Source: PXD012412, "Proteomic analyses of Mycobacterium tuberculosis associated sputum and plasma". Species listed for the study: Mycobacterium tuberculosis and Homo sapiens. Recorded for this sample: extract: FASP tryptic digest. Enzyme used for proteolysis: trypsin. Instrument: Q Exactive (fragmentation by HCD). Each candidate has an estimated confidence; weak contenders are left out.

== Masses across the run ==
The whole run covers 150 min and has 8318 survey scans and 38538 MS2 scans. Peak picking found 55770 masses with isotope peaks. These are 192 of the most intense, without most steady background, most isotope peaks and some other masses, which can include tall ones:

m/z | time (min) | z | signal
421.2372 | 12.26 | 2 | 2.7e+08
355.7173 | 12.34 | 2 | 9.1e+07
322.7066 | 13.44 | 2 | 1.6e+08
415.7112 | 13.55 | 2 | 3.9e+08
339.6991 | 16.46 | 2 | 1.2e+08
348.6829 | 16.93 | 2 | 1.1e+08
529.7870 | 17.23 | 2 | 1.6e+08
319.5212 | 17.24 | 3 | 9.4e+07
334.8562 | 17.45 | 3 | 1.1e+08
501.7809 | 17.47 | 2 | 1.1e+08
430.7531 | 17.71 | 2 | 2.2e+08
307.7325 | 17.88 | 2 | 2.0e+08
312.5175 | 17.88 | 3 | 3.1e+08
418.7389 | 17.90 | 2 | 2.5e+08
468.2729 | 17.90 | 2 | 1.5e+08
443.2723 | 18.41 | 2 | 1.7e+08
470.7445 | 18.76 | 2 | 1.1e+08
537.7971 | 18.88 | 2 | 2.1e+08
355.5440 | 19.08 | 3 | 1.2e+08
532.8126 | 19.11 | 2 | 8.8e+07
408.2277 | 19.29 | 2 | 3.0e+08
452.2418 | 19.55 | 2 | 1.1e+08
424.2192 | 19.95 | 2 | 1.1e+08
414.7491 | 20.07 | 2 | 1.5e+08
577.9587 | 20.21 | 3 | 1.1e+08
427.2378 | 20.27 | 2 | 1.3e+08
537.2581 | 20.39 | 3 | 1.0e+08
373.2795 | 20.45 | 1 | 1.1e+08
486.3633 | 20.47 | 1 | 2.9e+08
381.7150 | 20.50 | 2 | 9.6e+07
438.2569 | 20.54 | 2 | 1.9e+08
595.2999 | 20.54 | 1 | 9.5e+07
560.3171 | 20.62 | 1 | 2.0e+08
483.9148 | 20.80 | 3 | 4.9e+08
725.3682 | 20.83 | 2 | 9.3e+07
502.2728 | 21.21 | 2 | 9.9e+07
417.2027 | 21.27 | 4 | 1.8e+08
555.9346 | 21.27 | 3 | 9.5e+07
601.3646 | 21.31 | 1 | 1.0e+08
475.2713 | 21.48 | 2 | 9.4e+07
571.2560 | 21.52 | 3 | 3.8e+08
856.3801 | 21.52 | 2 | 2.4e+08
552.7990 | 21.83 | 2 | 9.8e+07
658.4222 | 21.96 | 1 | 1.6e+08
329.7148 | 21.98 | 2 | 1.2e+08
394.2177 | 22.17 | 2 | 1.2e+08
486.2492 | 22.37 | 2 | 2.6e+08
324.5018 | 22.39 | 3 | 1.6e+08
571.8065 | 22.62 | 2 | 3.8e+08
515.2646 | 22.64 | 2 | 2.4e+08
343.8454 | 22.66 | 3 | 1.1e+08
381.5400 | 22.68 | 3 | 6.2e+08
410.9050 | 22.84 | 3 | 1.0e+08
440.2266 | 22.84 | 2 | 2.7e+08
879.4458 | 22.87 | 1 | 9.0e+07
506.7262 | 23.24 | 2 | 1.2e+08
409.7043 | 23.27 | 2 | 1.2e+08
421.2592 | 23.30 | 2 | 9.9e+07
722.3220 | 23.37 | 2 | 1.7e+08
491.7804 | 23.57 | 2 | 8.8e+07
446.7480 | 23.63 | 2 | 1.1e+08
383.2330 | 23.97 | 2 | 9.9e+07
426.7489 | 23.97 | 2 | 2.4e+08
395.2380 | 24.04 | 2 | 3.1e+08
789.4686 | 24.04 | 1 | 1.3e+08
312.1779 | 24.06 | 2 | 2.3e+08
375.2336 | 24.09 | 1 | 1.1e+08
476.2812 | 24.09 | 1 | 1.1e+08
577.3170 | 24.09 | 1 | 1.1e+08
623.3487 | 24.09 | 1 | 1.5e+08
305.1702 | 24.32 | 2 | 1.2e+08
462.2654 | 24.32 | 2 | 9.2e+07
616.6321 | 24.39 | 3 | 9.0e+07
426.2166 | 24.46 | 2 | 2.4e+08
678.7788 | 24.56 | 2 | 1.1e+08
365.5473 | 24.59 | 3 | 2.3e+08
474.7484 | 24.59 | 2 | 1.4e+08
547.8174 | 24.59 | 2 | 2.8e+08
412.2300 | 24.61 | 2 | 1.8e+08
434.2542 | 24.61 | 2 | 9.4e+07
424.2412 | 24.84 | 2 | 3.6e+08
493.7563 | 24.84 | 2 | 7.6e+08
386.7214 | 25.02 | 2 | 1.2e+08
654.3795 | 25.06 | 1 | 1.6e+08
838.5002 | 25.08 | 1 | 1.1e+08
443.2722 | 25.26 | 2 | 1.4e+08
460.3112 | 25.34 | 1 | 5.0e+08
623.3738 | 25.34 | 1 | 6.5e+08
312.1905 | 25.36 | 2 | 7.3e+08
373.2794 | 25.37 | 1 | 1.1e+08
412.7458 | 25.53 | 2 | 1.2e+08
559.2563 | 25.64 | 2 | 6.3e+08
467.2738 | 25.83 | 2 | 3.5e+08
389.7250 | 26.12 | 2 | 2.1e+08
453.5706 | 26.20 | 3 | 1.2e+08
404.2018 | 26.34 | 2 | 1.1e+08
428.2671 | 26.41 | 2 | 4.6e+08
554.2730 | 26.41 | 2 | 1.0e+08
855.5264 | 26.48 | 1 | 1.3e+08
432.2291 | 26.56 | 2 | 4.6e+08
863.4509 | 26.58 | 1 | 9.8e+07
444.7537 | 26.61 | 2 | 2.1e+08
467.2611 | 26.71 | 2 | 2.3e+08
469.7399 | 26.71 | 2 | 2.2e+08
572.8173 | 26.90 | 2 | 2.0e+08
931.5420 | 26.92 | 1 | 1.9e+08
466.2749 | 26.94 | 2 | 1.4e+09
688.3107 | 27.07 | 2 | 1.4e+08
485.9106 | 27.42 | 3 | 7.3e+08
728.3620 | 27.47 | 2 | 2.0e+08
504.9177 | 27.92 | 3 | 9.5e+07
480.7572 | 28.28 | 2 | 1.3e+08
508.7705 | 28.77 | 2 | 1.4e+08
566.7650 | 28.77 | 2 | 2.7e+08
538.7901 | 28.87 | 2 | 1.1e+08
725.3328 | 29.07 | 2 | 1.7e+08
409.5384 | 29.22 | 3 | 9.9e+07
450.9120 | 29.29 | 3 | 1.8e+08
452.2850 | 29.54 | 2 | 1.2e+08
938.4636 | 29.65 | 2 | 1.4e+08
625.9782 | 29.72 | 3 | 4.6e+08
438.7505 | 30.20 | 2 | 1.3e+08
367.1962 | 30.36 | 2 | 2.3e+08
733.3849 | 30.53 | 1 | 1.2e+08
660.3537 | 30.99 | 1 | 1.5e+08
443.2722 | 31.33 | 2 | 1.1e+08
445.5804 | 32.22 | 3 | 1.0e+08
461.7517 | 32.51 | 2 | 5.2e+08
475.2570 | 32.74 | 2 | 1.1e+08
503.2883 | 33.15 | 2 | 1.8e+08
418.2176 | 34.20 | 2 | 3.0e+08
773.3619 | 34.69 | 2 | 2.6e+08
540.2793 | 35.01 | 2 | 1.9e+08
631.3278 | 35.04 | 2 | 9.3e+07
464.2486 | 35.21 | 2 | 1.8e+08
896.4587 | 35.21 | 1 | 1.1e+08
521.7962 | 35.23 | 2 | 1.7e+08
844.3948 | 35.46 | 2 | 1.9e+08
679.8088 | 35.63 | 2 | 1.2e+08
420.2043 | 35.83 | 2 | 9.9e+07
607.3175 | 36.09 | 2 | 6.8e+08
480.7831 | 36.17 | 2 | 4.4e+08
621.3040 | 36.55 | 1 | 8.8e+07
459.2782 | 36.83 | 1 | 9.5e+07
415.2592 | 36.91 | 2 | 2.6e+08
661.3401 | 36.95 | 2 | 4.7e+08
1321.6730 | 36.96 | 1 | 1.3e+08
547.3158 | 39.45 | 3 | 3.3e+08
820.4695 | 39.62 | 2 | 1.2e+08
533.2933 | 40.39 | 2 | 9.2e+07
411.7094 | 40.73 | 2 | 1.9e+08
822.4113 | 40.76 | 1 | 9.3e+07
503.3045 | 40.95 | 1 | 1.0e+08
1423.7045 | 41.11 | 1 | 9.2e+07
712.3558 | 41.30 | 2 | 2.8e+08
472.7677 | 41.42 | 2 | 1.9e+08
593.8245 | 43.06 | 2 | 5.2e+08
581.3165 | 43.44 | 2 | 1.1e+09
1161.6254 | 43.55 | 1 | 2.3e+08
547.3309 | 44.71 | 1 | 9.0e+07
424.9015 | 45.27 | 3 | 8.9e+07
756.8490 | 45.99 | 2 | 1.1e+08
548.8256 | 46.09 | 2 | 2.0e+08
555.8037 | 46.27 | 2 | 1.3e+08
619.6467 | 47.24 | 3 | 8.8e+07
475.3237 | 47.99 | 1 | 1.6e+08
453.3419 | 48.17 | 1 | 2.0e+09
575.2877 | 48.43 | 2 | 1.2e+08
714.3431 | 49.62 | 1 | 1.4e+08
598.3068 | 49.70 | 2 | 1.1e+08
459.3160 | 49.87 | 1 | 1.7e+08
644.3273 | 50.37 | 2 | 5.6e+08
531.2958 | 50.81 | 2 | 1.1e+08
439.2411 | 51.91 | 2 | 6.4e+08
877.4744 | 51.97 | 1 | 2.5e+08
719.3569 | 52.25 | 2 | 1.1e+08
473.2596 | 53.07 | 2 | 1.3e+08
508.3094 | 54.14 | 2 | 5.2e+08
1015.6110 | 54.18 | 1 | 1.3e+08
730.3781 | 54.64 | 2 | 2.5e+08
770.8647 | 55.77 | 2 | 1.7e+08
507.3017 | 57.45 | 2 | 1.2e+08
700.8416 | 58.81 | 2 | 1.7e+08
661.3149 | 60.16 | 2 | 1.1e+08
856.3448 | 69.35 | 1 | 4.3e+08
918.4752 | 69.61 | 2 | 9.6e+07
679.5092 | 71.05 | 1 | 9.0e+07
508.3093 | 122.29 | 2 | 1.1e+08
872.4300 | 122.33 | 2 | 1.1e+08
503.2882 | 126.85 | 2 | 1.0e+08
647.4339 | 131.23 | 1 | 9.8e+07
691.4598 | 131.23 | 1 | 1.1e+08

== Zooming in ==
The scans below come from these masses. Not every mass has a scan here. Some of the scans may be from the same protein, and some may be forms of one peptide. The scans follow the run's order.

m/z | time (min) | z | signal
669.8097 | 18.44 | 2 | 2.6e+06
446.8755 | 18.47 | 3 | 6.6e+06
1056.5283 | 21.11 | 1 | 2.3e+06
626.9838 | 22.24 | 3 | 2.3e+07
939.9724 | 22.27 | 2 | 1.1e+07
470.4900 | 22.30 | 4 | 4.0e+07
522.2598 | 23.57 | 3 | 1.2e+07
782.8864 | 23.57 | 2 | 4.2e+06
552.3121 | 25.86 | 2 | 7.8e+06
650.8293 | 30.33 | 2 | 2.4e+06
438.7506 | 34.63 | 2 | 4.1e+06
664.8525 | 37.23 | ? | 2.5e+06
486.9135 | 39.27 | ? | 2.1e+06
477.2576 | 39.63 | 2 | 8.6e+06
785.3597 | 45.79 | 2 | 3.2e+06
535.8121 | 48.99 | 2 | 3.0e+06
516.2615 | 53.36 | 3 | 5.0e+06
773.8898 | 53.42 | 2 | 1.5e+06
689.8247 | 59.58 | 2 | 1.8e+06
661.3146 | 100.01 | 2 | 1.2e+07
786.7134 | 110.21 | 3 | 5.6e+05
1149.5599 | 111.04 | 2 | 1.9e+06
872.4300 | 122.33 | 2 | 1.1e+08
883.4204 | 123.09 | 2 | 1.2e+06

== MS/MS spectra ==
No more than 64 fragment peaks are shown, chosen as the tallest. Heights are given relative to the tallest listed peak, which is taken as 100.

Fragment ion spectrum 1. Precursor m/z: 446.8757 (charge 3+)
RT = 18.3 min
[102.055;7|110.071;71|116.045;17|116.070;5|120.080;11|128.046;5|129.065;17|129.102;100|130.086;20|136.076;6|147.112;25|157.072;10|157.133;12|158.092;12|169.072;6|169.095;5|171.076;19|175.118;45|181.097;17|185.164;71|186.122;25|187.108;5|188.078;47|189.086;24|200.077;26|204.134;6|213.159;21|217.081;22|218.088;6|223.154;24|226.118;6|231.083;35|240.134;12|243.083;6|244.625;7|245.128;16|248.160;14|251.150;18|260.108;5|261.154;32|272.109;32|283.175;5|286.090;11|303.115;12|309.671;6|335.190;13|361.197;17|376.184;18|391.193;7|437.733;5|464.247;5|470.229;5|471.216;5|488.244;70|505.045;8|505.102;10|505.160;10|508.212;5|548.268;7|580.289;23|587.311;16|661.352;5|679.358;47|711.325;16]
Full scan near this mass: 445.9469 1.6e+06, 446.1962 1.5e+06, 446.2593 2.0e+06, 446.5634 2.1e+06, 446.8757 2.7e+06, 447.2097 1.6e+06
Peak labels:
y1-H2O: 129.102
y10-H2O(2+): 488.244
y3: 261.154
y2-H2O: 186.122
y1: 147.112
a2: 189.086
b2: 217.081
y1-NH3: 130.086
y4: 376.184
y7: 711.325
immonium E: 102.055
y6: 548.268
immonium Y: 136.076
y2: 204.134
int PGK: 283.175
int KYTA: 464.247
y2-NH3: 187.108
Likeliest peptide: TDEPGKYTADGGK, confident

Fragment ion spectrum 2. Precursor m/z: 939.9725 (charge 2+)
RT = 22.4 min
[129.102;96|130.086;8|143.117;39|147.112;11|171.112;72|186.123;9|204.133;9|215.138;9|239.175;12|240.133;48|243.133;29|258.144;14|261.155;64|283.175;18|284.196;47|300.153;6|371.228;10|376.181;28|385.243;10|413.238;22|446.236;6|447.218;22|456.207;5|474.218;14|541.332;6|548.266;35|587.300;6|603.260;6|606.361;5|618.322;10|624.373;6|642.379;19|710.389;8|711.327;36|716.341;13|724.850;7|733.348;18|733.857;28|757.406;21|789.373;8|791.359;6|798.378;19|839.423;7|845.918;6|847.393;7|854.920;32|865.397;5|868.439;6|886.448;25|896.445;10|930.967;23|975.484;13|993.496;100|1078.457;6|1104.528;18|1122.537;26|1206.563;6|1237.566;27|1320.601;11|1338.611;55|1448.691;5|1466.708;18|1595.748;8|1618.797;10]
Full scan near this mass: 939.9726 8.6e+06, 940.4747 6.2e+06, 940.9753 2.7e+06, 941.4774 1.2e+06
Relative to scan 1, this peptide measures about 540.33 Da heavier. Shared peaks include scan 1's y1, y2, y3, y4, y6 and y7. Moved by the same mass: scan 1's b2 to 757.406 (b7 here).
Peak labels:
y10: 993.496
y1-H2O: 129.102
b2: 171.112
y3: 261.155
y13: 1338.611
int EK-H2O: 240.133
b3: 284.196
a2: 143.117
y7: 711.327
y6: 548.266
y16(2+): 854.920
int LE: 243.133
y4: 376.181
y14(2+): 733.857
y12: 1237.566
y11: 1122.537
b8: 886.448
prec-H2O(2+): 930.967
y5: 447.218
b4: 413.238
b7: 757.406
y15(2+): 798.378
b6: 642.379
y14: 1466.708
int PGK: 283.175
y11-H2O: 1104.528
int EKTD: 474.218
int EK: 258.144
y10-H2O: 975.484
y13-H2O: 1320.601
y1: 147.112
b15: 1618.797
y9: 896.445
int LEK: 371.228
a4: 385.243
int PGKYTA: 618.322
y2-H2O: 186.123
y2: 204.133
int LE-CO: 215.138
y15: 1595.748
y1-NH3: 130.086
y15-H2O(2+): 789.373
y8: 839.423
y14-H2O(2+): 724.850
int PGKY: 446.236
b5: 541.332
b8-H2O: 868.439
b6-H2O: 624.373
y16-H2O(2+): 845.918
y14-H2O: 1448.691
Likeliest peptide: AVLEKTDEPGKYTADGGK, confident

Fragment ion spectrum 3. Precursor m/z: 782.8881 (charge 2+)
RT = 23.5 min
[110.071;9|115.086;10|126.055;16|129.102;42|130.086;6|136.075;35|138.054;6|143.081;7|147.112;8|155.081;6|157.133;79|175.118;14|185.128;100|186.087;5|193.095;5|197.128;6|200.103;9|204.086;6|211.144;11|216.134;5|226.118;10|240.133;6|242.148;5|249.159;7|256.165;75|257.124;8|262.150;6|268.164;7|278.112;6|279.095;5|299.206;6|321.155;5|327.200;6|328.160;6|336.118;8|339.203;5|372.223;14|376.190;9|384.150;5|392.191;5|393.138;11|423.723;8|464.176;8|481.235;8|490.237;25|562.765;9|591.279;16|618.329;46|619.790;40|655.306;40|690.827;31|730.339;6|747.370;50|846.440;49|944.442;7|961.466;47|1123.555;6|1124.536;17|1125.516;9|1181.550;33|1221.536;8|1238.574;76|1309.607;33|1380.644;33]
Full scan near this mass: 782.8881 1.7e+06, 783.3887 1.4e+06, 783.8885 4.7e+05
Peak labels:
b2: 185.128
a2: 157.133
y11: 1238.574
b3: 256.165
y6: 747.370
y7: 846.440
y8: 961.466
y5: 618.329
y12(2+): 655.306
y11(2+): 619.790
immonium Y: 136.075
y10: 1181.550
y12: 1309.607
y13: 1380.644
y13(2+): 690.827
y4: 490.237
y9: 1124.536
y10(2+): 591.279
y1: 175.118
int GGYD: 393.138
int AA-CO: 115.086
int AAG: 200.103
y9(2+): 562.765
y3: 376.190
int GYD: 336.118
y8(2+): 481.235
y11-NH3: 1221.536
int AAGG: 257.124
y7(2+): 423.723
y8-NH3: 944.442
int AA: 143.081
y6-NH3: 730.339
b4: 327.200
int GGY: 278.112
a4: 299.206
y2: 262.150
int AGG: 186.087
int YD: 279.095
Likeliest peptide: ALAAGGYDVEKNNSR, confident

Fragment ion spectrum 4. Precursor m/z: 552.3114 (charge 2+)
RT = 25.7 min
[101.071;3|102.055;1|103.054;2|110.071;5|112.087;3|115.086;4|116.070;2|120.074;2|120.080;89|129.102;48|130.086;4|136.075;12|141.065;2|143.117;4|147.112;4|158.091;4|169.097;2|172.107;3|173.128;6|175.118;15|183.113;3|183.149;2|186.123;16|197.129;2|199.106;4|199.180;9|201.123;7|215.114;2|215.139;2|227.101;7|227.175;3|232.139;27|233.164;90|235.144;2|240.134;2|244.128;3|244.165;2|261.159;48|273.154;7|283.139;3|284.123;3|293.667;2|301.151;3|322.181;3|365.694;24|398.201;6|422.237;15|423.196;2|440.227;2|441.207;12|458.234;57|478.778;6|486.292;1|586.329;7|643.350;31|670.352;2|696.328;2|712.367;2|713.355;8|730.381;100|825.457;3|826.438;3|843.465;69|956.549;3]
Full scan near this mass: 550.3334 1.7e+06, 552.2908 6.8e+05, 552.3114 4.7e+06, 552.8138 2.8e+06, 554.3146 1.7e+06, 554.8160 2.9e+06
Peak labels: none
Likeliest peptide: no peptide assigned

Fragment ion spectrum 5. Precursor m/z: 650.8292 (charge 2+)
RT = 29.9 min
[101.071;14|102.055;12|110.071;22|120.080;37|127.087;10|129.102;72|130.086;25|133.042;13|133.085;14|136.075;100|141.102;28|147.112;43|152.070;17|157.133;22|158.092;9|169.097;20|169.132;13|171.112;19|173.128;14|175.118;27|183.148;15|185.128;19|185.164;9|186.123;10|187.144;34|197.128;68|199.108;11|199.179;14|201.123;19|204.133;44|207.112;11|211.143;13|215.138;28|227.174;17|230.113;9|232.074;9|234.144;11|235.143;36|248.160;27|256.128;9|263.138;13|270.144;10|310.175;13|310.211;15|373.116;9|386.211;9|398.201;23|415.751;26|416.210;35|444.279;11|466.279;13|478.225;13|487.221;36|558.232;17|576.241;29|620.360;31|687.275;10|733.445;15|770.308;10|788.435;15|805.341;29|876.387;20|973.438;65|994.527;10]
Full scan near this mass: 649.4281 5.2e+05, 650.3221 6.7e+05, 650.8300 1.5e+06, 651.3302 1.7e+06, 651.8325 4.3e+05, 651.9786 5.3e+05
Peak labels:
y1-H2O: 129.102
b2-H2O: 197.128
y9: 973.438
y2: 204.133
y1: 147.112
y9(2+): 487.221
y4: 416.210
a2: 187.144
y5: 576.241
y7: 805.341
b2: 215.138
y1-NH3: 130.086
y4-H2O: 398.201
y8: 876.387
y5-H2O: 558.232
b3-H2O: 310.211
immonium Q: 101.071
immonium C(cam): 133.042
int PAT: 270.144
y6-NH3: 687.275
y2-H2O: 186.123
int C[Carbamidomethyl]PD: 373.116
Likeliest peptide: LTLPATQC[Carbamidomethyl]PDGK, confident

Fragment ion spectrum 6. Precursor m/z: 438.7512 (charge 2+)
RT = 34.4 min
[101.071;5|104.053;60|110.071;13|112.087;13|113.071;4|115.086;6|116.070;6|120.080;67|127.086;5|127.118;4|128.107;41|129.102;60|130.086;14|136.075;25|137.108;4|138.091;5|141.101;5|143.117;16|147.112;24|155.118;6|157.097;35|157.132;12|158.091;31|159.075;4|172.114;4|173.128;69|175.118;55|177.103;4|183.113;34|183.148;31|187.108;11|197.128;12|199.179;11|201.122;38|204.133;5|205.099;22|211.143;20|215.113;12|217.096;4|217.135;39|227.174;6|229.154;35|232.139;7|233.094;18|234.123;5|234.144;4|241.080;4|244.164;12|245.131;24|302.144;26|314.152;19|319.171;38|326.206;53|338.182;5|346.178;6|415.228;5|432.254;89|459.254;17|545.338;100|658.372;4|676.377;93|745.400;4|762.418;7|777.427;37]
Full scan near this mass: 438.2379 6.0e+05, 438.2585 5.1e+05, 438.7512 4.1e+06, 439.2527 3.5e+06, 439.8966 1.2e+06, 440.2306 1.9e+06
Peak labels:
y5: 545.338
y6: 676.377
y4: 432.254
a2: 173.128
immonium M: 104.053
y1: 175.118
int ML-CO: 217.135
b2: 201.122
y3: 319.171
y7: 777.427
b2-H2O: 183.113
y1-NH3: 158.091
y3-NH3: 302.144
int ML: 245.131
int TM-CO: 205.099
b3-H2O: 314.152
int TM: 233.094
immonium R-NH3: 112.087
y2-NH3: 215.113
int LI-CO: 199.179
y2: 232.139
int LI: 227.174
int TML: 346.178
y4-NH3: 415.228
y6-H2O: 658.372
Likeliest peptide: VTMLISGR, confident

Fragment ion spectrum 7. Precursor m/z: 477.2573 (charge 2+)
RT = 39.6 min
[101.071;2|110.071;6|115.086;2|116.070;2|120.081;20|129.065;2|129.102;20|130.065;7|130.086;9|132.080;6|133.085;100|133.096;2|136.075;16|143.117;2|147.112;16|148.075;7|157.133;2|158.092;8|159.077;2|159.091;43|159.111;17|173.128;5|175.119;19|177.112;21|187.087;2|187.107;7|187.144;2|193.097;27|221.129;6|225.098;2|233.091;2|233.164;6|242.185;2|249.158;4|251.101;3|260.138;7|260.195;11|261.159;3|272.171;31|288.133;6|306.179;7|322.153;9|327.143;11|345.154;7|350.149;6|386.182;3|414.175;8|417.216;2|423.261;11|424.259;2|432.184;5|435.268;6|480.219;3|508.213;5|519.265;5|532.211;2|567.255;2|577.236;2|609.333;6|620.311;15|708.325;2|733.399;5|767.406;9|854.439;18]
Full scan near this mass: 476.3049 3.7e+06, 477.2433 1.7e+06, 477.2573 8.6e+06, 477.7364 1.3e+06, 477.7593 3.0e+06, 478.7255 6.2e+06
Peak labels:
immonium W: 159.091
y1-H2O: 129.102
y7: 854.439
a2: 159.111
immonium Y: 136.075
y1: 147.112
int GTW-H2O: 327.143
y3: 423.261
y2: 260.195
y6: 767.406
y1-NH3: 130.086
b2: 187.107
int GTW: 345.154
y4: 609.333
int SGTW: 432.184
y2-H2O: 242.185
Likeliest peptide: VSGTWYLK, confident

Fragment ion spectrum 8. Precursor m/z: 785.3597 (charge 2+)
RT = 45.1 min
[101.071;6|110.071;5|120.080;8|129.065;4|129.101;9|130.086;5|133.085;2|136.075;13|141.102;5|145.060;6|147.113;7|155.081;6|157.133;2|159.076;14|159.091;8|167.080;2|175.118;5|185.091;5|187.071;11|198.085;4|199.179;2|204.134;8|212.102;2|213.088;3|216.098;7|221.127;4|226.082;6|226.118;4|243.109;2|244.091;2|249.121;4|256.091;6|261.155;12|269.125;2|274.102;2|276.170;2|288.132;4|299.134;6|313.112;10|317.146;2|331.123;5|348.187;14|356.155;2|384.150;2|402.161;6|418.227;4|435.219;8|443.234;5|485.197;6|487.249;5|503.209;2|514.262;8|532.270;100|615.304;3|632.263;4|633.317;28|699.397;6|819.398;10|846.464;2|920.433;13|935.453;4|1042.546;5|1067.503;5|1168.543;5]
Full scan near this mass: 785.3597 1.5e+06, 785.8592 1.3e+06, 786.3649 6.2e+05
Peak labels:
y7: 819.398
y1-H2O: 129.101
immonium F: 120.080
immonium W: 159.091
y1: 147.113
b4: 402.161
b5-H2O: 485.197
a1: 101.071
y1-NH3: 130.086
y9: 1067.503
y4: 418.227
b4-H2O: 384.150
b5: 503.209
Likeliest peptide: QGESTTFQSWPSSK, probable; QGESTFTQSWPSSK, unlikely

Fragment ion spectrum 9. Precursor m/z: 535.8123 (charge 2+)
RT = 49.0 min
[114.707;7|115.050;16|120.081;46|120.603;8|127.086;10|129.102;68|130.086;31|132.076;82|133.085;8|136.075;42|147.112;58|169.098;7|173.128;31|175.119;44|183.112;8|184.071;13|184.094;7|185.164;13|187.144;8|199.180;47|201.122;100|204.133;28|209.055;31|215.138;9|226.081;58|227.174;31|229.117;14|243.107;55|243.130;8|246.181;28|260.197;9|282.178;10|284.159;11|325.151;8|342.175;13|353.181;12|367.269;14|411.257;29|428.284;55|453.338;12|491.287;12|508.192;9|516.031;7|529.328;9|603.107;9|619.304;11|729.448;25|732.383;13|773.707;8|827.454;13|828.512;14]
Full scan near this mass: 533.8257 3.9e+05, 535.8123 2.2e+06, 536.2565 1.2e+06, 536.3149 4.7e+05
Peak labels: none
Likeliest peptide: no peptide assigned

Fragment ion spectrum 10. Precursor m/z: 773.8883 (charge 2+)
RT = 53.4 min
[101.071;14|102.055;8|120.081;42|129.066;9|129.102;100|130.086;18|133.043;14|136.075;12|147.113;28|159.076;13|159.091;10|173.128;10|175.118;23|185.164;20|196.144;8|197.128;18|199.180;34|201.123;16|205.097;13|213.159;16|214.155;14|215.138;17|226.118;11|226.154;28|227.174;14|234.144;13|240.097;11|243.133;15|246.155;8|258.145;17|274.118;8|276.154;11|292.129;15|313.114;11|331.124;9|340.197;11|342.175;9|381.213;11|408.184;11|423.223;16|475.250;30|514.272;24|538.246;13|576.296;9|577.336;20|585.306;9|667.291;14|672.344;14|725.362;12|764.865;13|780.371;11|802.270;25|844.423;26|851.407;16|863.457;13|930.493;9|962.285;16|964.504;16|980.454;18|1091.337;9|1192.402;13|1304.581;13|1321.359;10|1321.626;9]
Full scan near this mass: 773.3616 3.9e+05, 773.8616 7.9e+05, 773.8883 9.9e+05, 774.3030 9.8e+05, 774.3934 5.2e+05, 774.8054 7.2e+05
Peak labels:
y1-H2O: 129.102
immonium F: 120.081
y1: 147.113
b2: 226.154
y8: 980.454
y1-NH3: 130.086
y2-H2O: 258.145
y7: 851.407
y3: 423.223
y5: 667.291
y4: 538.246
y11-NH3: 1304.581
b8-NH3: 863.457
y12(2+): 725.362
y6: 780.371
b3: 340.197
y2: 276.154
y11: 1321.626
int NNL: 342.175
immonium E: 102.055
Likeliest peptide: PKNNLEALEDFEK, confident

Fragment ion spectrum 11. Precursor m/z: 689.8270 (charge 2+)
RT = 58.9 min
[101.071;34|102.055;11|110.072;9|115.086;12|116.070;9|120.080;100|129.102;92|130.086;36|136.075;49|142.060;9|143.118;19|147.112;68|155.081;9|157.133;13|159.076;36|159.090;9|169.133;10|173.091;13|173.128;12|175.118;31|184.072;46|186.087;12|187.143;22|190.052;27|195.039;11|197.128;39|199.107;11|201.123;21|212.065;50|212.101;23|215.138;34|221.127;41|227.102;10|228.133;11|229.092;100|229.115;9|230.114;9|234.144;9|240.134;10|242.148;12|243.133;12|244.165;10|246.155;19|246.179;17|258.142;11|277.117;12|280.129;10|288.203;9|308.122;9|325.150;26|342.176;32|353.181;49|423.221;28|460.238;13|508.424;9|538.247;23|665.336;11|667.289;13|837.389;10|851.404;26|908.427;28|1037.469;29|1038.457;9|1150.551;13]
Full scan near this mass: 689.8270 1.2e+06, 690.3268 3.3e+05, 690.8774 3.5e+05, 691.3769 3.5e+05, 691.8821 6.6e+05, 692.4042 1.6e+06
Peak labels:
b2: 229.092
immonium F: 120.080
y1-H2O: 129.102
y1: 147.112
b2-NH3: 212.065
y1-NH3: 130.086
b3: 342.176
y8: 1037.469
y3: 423.221
b3-NH3: 325.150
y7: 851.404
y4: 538.247
y9: 1150.551
y5: 667.289
y2-H2O: 258.142
immonium E: 102.055
Likeliest peptide: NNLE[Carbamidomethyl]ALEDFEK, possible; NNLEALE[Carbamidomethyl]DFEK, unlikely

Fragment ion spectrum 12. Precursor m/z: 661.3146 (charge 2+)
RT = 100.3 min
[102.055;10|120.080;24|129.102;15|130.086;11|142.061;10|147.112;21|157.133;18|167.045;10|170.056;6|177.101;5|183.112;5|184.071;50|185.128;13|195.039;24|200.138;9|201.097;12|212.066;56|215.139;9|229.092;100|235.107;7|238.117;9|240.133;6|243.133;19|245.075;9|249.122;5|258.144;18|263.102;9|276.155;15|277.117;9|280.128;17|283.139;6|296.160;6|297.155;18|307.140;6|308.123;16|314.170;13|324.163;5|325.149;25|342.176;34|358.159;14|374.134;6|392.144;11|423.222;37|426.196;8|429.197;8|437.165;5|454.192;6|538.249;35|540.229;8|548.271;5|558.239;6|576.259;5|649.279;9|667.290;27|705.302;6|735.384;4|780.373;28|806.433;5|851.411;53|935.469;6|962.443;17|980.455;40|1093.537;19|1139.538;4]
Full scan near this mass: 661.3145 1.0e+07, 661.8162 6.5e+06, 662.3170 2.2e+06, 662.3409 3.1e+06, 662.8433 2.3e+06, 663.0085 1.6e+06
Against scan 10, the neutral mass is about 225.15 Da lighter. The peaks in common include scan 10's y1, y2, y3, y4, y5, y6, y7 and y8.
Peak labels:
b2: 229.092
b2-NH3: 212.066
y7: 851.411
y8: 980.455
y3: 423.222
y4: 538.249
b3: 342.176
y6: 780.373
y5: 667.290
b3-NH3: 325.149
immonium F: 120.080
y1: 147.112
y9: 1093.537
int LE: 243.133
int AL-CO: 157.133
y2-H2O: 258.144
y8-H2O: 962.443
y1-H2O: 129.102
y2: 276.155
int LED: 358.159
int AL: 185.128
int LEA: 314.170
a2: 201.097
y1-NH3: 130.086
int EDF: 392.144
immonium E: 102.055
y5-H2O: 649.279
int FE: 277.117
int DF: 263.102
int LE-CO: 215.139
int ED: 245.075
int ALED: 429.197
int DF-CO: 235.107
int LEA-H2O: 296.160
b4-NH3: 454.192
int EDF-H2O: 374.134
b3-H2O: 324.163
int FE-CO: 249.122
Likeliest peptide: NNLEALEDFEK, confident

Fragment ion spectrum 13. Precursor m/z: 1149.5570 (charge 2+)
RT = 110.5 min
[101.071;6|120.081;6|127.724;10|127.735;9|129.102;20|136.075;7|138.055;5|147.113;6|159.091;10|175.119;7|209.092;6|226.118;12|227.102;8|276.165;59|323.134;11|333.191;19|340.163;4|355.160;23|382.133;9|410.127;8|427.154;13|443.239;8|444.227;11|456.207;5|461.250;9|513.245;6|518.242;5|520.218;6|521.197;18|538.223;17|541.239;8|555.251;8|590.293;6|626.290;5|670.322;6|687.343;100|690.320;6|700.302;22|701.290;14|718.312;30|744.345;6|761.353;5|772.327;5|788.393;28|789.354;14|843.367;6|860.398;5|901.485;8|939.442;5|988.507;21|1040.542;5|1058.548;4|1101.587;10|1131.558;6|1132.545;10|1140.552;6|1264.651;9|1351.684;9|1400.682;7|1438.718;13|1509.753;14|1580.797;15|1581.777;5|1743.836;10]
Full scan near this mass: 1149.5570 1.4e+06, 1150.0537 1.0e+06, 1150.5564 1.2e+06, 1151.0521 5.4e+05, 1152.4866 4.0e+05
Peak labels:
y5: 687.343
b6: 718.312
y6: 788.393
int PEQ: 355.160
b6-H2O: 700.302
y8: 988.507
y1-H2O: 129.102
y2: 333.191
b5-NH3: 538.223
y14: 1580.797
y13: 1509.753
b6-NH3: 701.290
b7: 789.354
y12: 1438.718
b4: 427.154
y3-NH3: 444.227
immonium W: 159.091
y9: 1101.587
y15: 1743.836
y3: 461.250
y11: 1351.684
y10: 1264.651
y3-H2O: 443.239
b5: 555.251
int PE: 227.102
b4-NH3: 410.127
int PEQW: 541.239
y7: 901.485
immonium Y: 136.075
y1: 147.113
prec-H2O(2+): 1140.552
b13-H2O(2+): 690.320
int PE-H2O: 209.092
y5-NH3: 670.322
b8-NH3: 843.367
immonium Q: 101.071
y4: 590.293
b7-NH3: 772.327
b8: 860.398
int TPEQ: 456.207
a7: 761.353
Likeliest peptide: [Gln->pyro-Glu]-QSNNKYAASSYLSLTPEQWK, confident

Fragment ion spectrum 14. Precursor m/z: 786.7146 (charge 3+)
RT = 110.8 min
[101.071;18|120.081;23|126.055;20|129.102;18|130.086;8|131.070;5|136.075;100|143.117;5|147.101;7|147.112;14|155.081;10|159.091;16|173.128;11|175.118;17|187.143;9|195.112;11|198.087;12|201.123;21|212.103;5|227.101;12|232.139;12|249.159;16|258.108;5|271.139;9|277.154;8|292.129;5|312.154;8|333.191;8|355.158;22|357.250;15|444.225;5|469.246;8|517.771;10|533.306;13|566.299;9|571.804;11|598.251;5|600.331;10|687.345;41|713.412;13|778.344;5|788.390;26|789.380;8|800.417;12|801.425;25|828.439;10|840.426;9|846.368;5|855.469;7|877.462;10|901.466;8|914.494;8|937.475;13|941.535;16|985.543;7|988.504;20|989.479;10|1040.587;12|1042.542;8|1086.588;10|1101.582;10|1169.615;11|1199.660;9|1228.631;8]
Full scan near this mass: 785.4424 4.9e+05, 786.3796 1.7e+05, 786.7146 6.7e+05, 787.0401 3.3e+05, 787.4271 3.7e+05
Peak labels:
immonium Y: 136.075
y5: 687.345
y6: 788.390
int PEQ: 355.158
y8: 988.504
a1: 101.071
y1-H2O: 129.102
immonium W: 159.091
y1: 147.112
b2-H2O: 198.087
y9: 1101.582
y7: 901.466
y1-NH3: 130.086
y2: 333.191
b5-NH3: 598.251
y3-NH3: 444.225
b6: 778.344
Likeliest peptide: QSNNK[Carbamyl]YAASSYLSLTPEQWK, unlikely; [Carbamyl]-QSNNKYAASSYLSLTPEQWK, unlikely

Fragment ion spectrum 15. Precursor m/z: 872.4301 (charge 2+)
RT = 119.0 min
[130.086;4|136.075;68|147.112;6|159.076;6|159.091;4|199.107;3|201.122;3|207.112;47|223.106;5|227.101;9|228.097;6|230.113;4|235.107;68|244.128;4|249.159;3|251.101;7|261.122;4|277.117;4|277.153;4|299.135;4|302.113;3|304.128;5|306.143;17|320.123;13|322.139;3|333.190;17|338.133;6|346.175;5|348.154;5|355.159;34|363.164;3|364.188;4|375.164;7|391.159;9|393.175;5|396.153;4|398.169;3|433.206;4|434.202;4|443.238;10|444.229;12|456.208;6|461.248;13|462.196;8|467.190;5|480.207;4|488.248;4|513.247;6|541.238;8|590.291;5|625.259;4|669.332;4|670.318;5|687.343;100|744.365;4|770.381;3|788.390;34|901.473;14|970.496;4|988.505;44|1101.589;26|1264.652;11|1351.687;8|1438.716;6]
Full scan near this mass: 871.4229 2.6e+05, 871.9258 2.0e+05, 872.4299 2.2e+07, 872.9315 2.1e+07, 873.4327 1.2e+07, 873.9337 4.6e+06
Relative to scan 13, this peptide measures about 554.25 Da lighter. Shared peaks include scan 13's y5, y6, y7, y8, y9, y10, y11 and y12. Shifted by that mass: scan 13's b7 to 235.107 (b2 here), b8 to 306.143 (b3 here).
Peak labels:
y5: 687.343
immonium Y: 136.075
b2: 235.107
a2: 207.112
y8: 988.505
int PEQ: 355.159
y6: 788.390
y9: 1101.589
b3: 306.143
y2: 333.190
y7: 901.473
y3: 461.248
int SSY-H2O: 320.123
y10: 1264.652
y3-H2O: 443.238
int PE: 227.101
int PEQW: 541.238
b5-H2O: 462.196
y11: 1351.687
int SY: 251.101
b4-H2O: 375.164
int TPEQ: 456.208
y12: 1438.716
int AS: 159.076
y1: 147.112
int SSY: 338.133
b4: 393.175
int SY-CO: 223.106
int SYL-H2O: 346.175
y5-NH3: 670.318
y4: 590.291
b6-H2O: 625.259
b5: 480.207
y5-H2O: 669.332
int SYL: 364.188
y8-H2O: 970.496
immonium W: 159.091
int AAS: 230.113
y1-NH3: 130.086
int YL: 277.153
int LS: 201.122
int TP: 199.107
int YL-CO: 249.159
y6-H2O: 770.381
Likeliest peptide: YAASSYLSLTPEQWK, confident

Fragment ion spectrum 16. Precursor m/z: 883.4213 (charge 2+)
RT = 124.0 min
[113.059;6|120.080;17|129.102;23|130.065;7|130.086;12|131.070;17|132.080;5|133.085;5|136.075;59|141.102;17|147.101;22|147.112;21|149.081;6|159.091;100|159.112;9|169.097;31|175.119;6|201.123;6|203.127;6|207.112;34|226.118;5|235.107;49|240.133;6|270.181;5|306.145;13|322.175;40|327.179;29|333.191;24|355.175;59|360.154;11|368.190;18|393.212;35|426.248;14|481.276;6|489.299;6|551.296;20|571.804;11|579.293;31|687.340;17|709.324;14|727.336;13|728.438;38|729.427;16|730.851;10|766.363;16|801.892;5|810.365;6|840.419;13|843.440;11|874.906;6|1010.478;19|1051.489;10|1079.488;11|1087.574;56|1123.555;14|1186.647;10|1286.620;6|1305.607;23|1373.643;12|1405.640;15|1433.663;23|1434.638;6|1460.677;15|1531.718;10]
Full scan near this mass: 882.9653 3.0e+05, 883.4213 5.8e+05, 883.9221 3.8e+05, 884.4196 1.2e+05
Against scan 15, this peptide measures about 21.98 Da heavier. Recurring here: scan 15's b2, b3, y1 and y2. Shifted by that mass: that scan's y5 to 709.324, y6 to 810.365, y8 to 1010.478, y9 to 1123.555, y10 to 1286.620.
Peak labels:
immonium W: 159.091
immonium Y: 136.075
b2: 235.107
a2: 207.112
y2: 333.191
b12: 1305.607
y1-H2O: 129.102
b13: 1433.663
y1: 147.112
y8: 1010.478
y11(2+): 687.340
y13(2+): 766.363
y12: 1460.677
y9: 1123.555
y5: 709.324
b3: 306.145
y11: 1373.643
y1-NH3: 130.086
y13: 1531.718
y12(2+): 730.851
prec-NH3(2+): 874.906
y6: 810.365
int LS: 201.123
y10: 1286.620
y14(2+): 801.892
Likeliest peptide: YAASSYLSLTPEQWK + a sodium ion in place of a proton (+21.982 Da) (site open), probable

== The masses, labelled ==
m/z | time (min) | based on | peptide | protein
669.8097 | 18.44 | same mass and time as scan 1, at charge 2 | TDEPGKYTADGGK | LCN1
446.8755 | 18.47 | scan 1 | TDEPGKYTADGGK | LCN1
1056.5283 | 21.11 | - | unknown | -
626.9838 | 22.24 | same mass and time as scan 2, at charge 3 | AVLEKTDEPGKYTADGGK | LCN1
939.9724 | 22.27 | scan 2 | AVLEKTDEPGKYTADGGK | LCN1
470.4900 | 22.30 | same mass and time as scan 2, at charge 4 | AVLEKTDEPGKYTADGGK | LCN1
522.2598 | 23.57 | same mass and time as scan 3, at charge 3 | ALAAGGYDVEKNNSR | H1-5
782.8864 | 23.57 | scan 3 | ALAAGGYDVEKNNSR | H1-5
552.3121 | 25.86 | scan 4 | unknown | -
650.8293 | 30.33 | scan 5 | LTLPATQC[Carbamidomethyl]PDGK | Immunoglobulin alpha-2 heavy chain (P0DOX2) (or a close relative)
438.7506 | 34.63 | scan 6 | VTMLISGR | LCN1
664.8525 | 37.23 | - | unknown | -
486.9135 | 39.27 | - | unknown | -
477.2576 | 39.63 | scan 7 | VSGTWYLK | LCN1 (or a close relative)
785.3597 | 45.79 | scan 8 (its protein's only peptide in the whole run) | QGESTTFQSWPSSK | MUC12 (rests on one peptide)
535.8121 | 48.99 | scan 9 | unknown | -
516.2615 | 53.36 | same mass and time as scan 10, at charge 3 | PKNNLEALEDFEK | LCN1
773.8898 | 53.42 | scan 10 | PKNNLEALEDFEK | LCN1
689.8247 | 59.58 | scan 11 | NNLE[Carbamidomethyl]ALEDFEK (only a guess) | LCN1 (or a close relative), if the peptide is right
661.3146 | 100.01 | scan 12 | NNLEALEDFEK | LCN1 (or a close relative)
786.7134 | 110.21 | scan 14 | QSNNK[Carbamyl]YAASSYLSLTPEQWK (only a guess) | Immunoglobulin lambda-1 light chain (P0DOX8) (or a close relative), if the peptide is right
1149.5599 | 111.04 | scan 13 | [Gln->pyro-Glu]-QSNNKYAASSYLSLTPEQWK | Immunoglobulin lambda-1 light chain (P0DOX8) (or a close relative)
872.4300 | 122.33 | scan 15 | YAASSYLSLTPEQWK | Immunoglobulin lambda-1 light chain (P0DOX8) (or a close relative)
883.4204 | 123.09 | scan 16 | YAASSYLSLTPEQWK plus a sodium ion in place of a proton (+21.982 Da), site not determined | Immunoglobulin lambda-1 light chain (P0DOX8) (or a close relative)

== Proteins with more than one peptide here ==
- Scans 1, 2, 6, 7, 10 and 12: 6 peptides of Lipocalin-1 (LCN1, P31025). These scans cover residues 31-38, 71-78, 84-101 and 138-150 of its 176 residues. 2 of the peptides could also come from a close relative. Scan 11 may belong here too.
- Scans 13, 15 and 16: 2 peptides of Immunoglobulin lambda-1 light chain (P0DOX8). These scans cover residues 171-190 of its 216 residues. Each could also come from a close relative. Scan 14 may belong here too.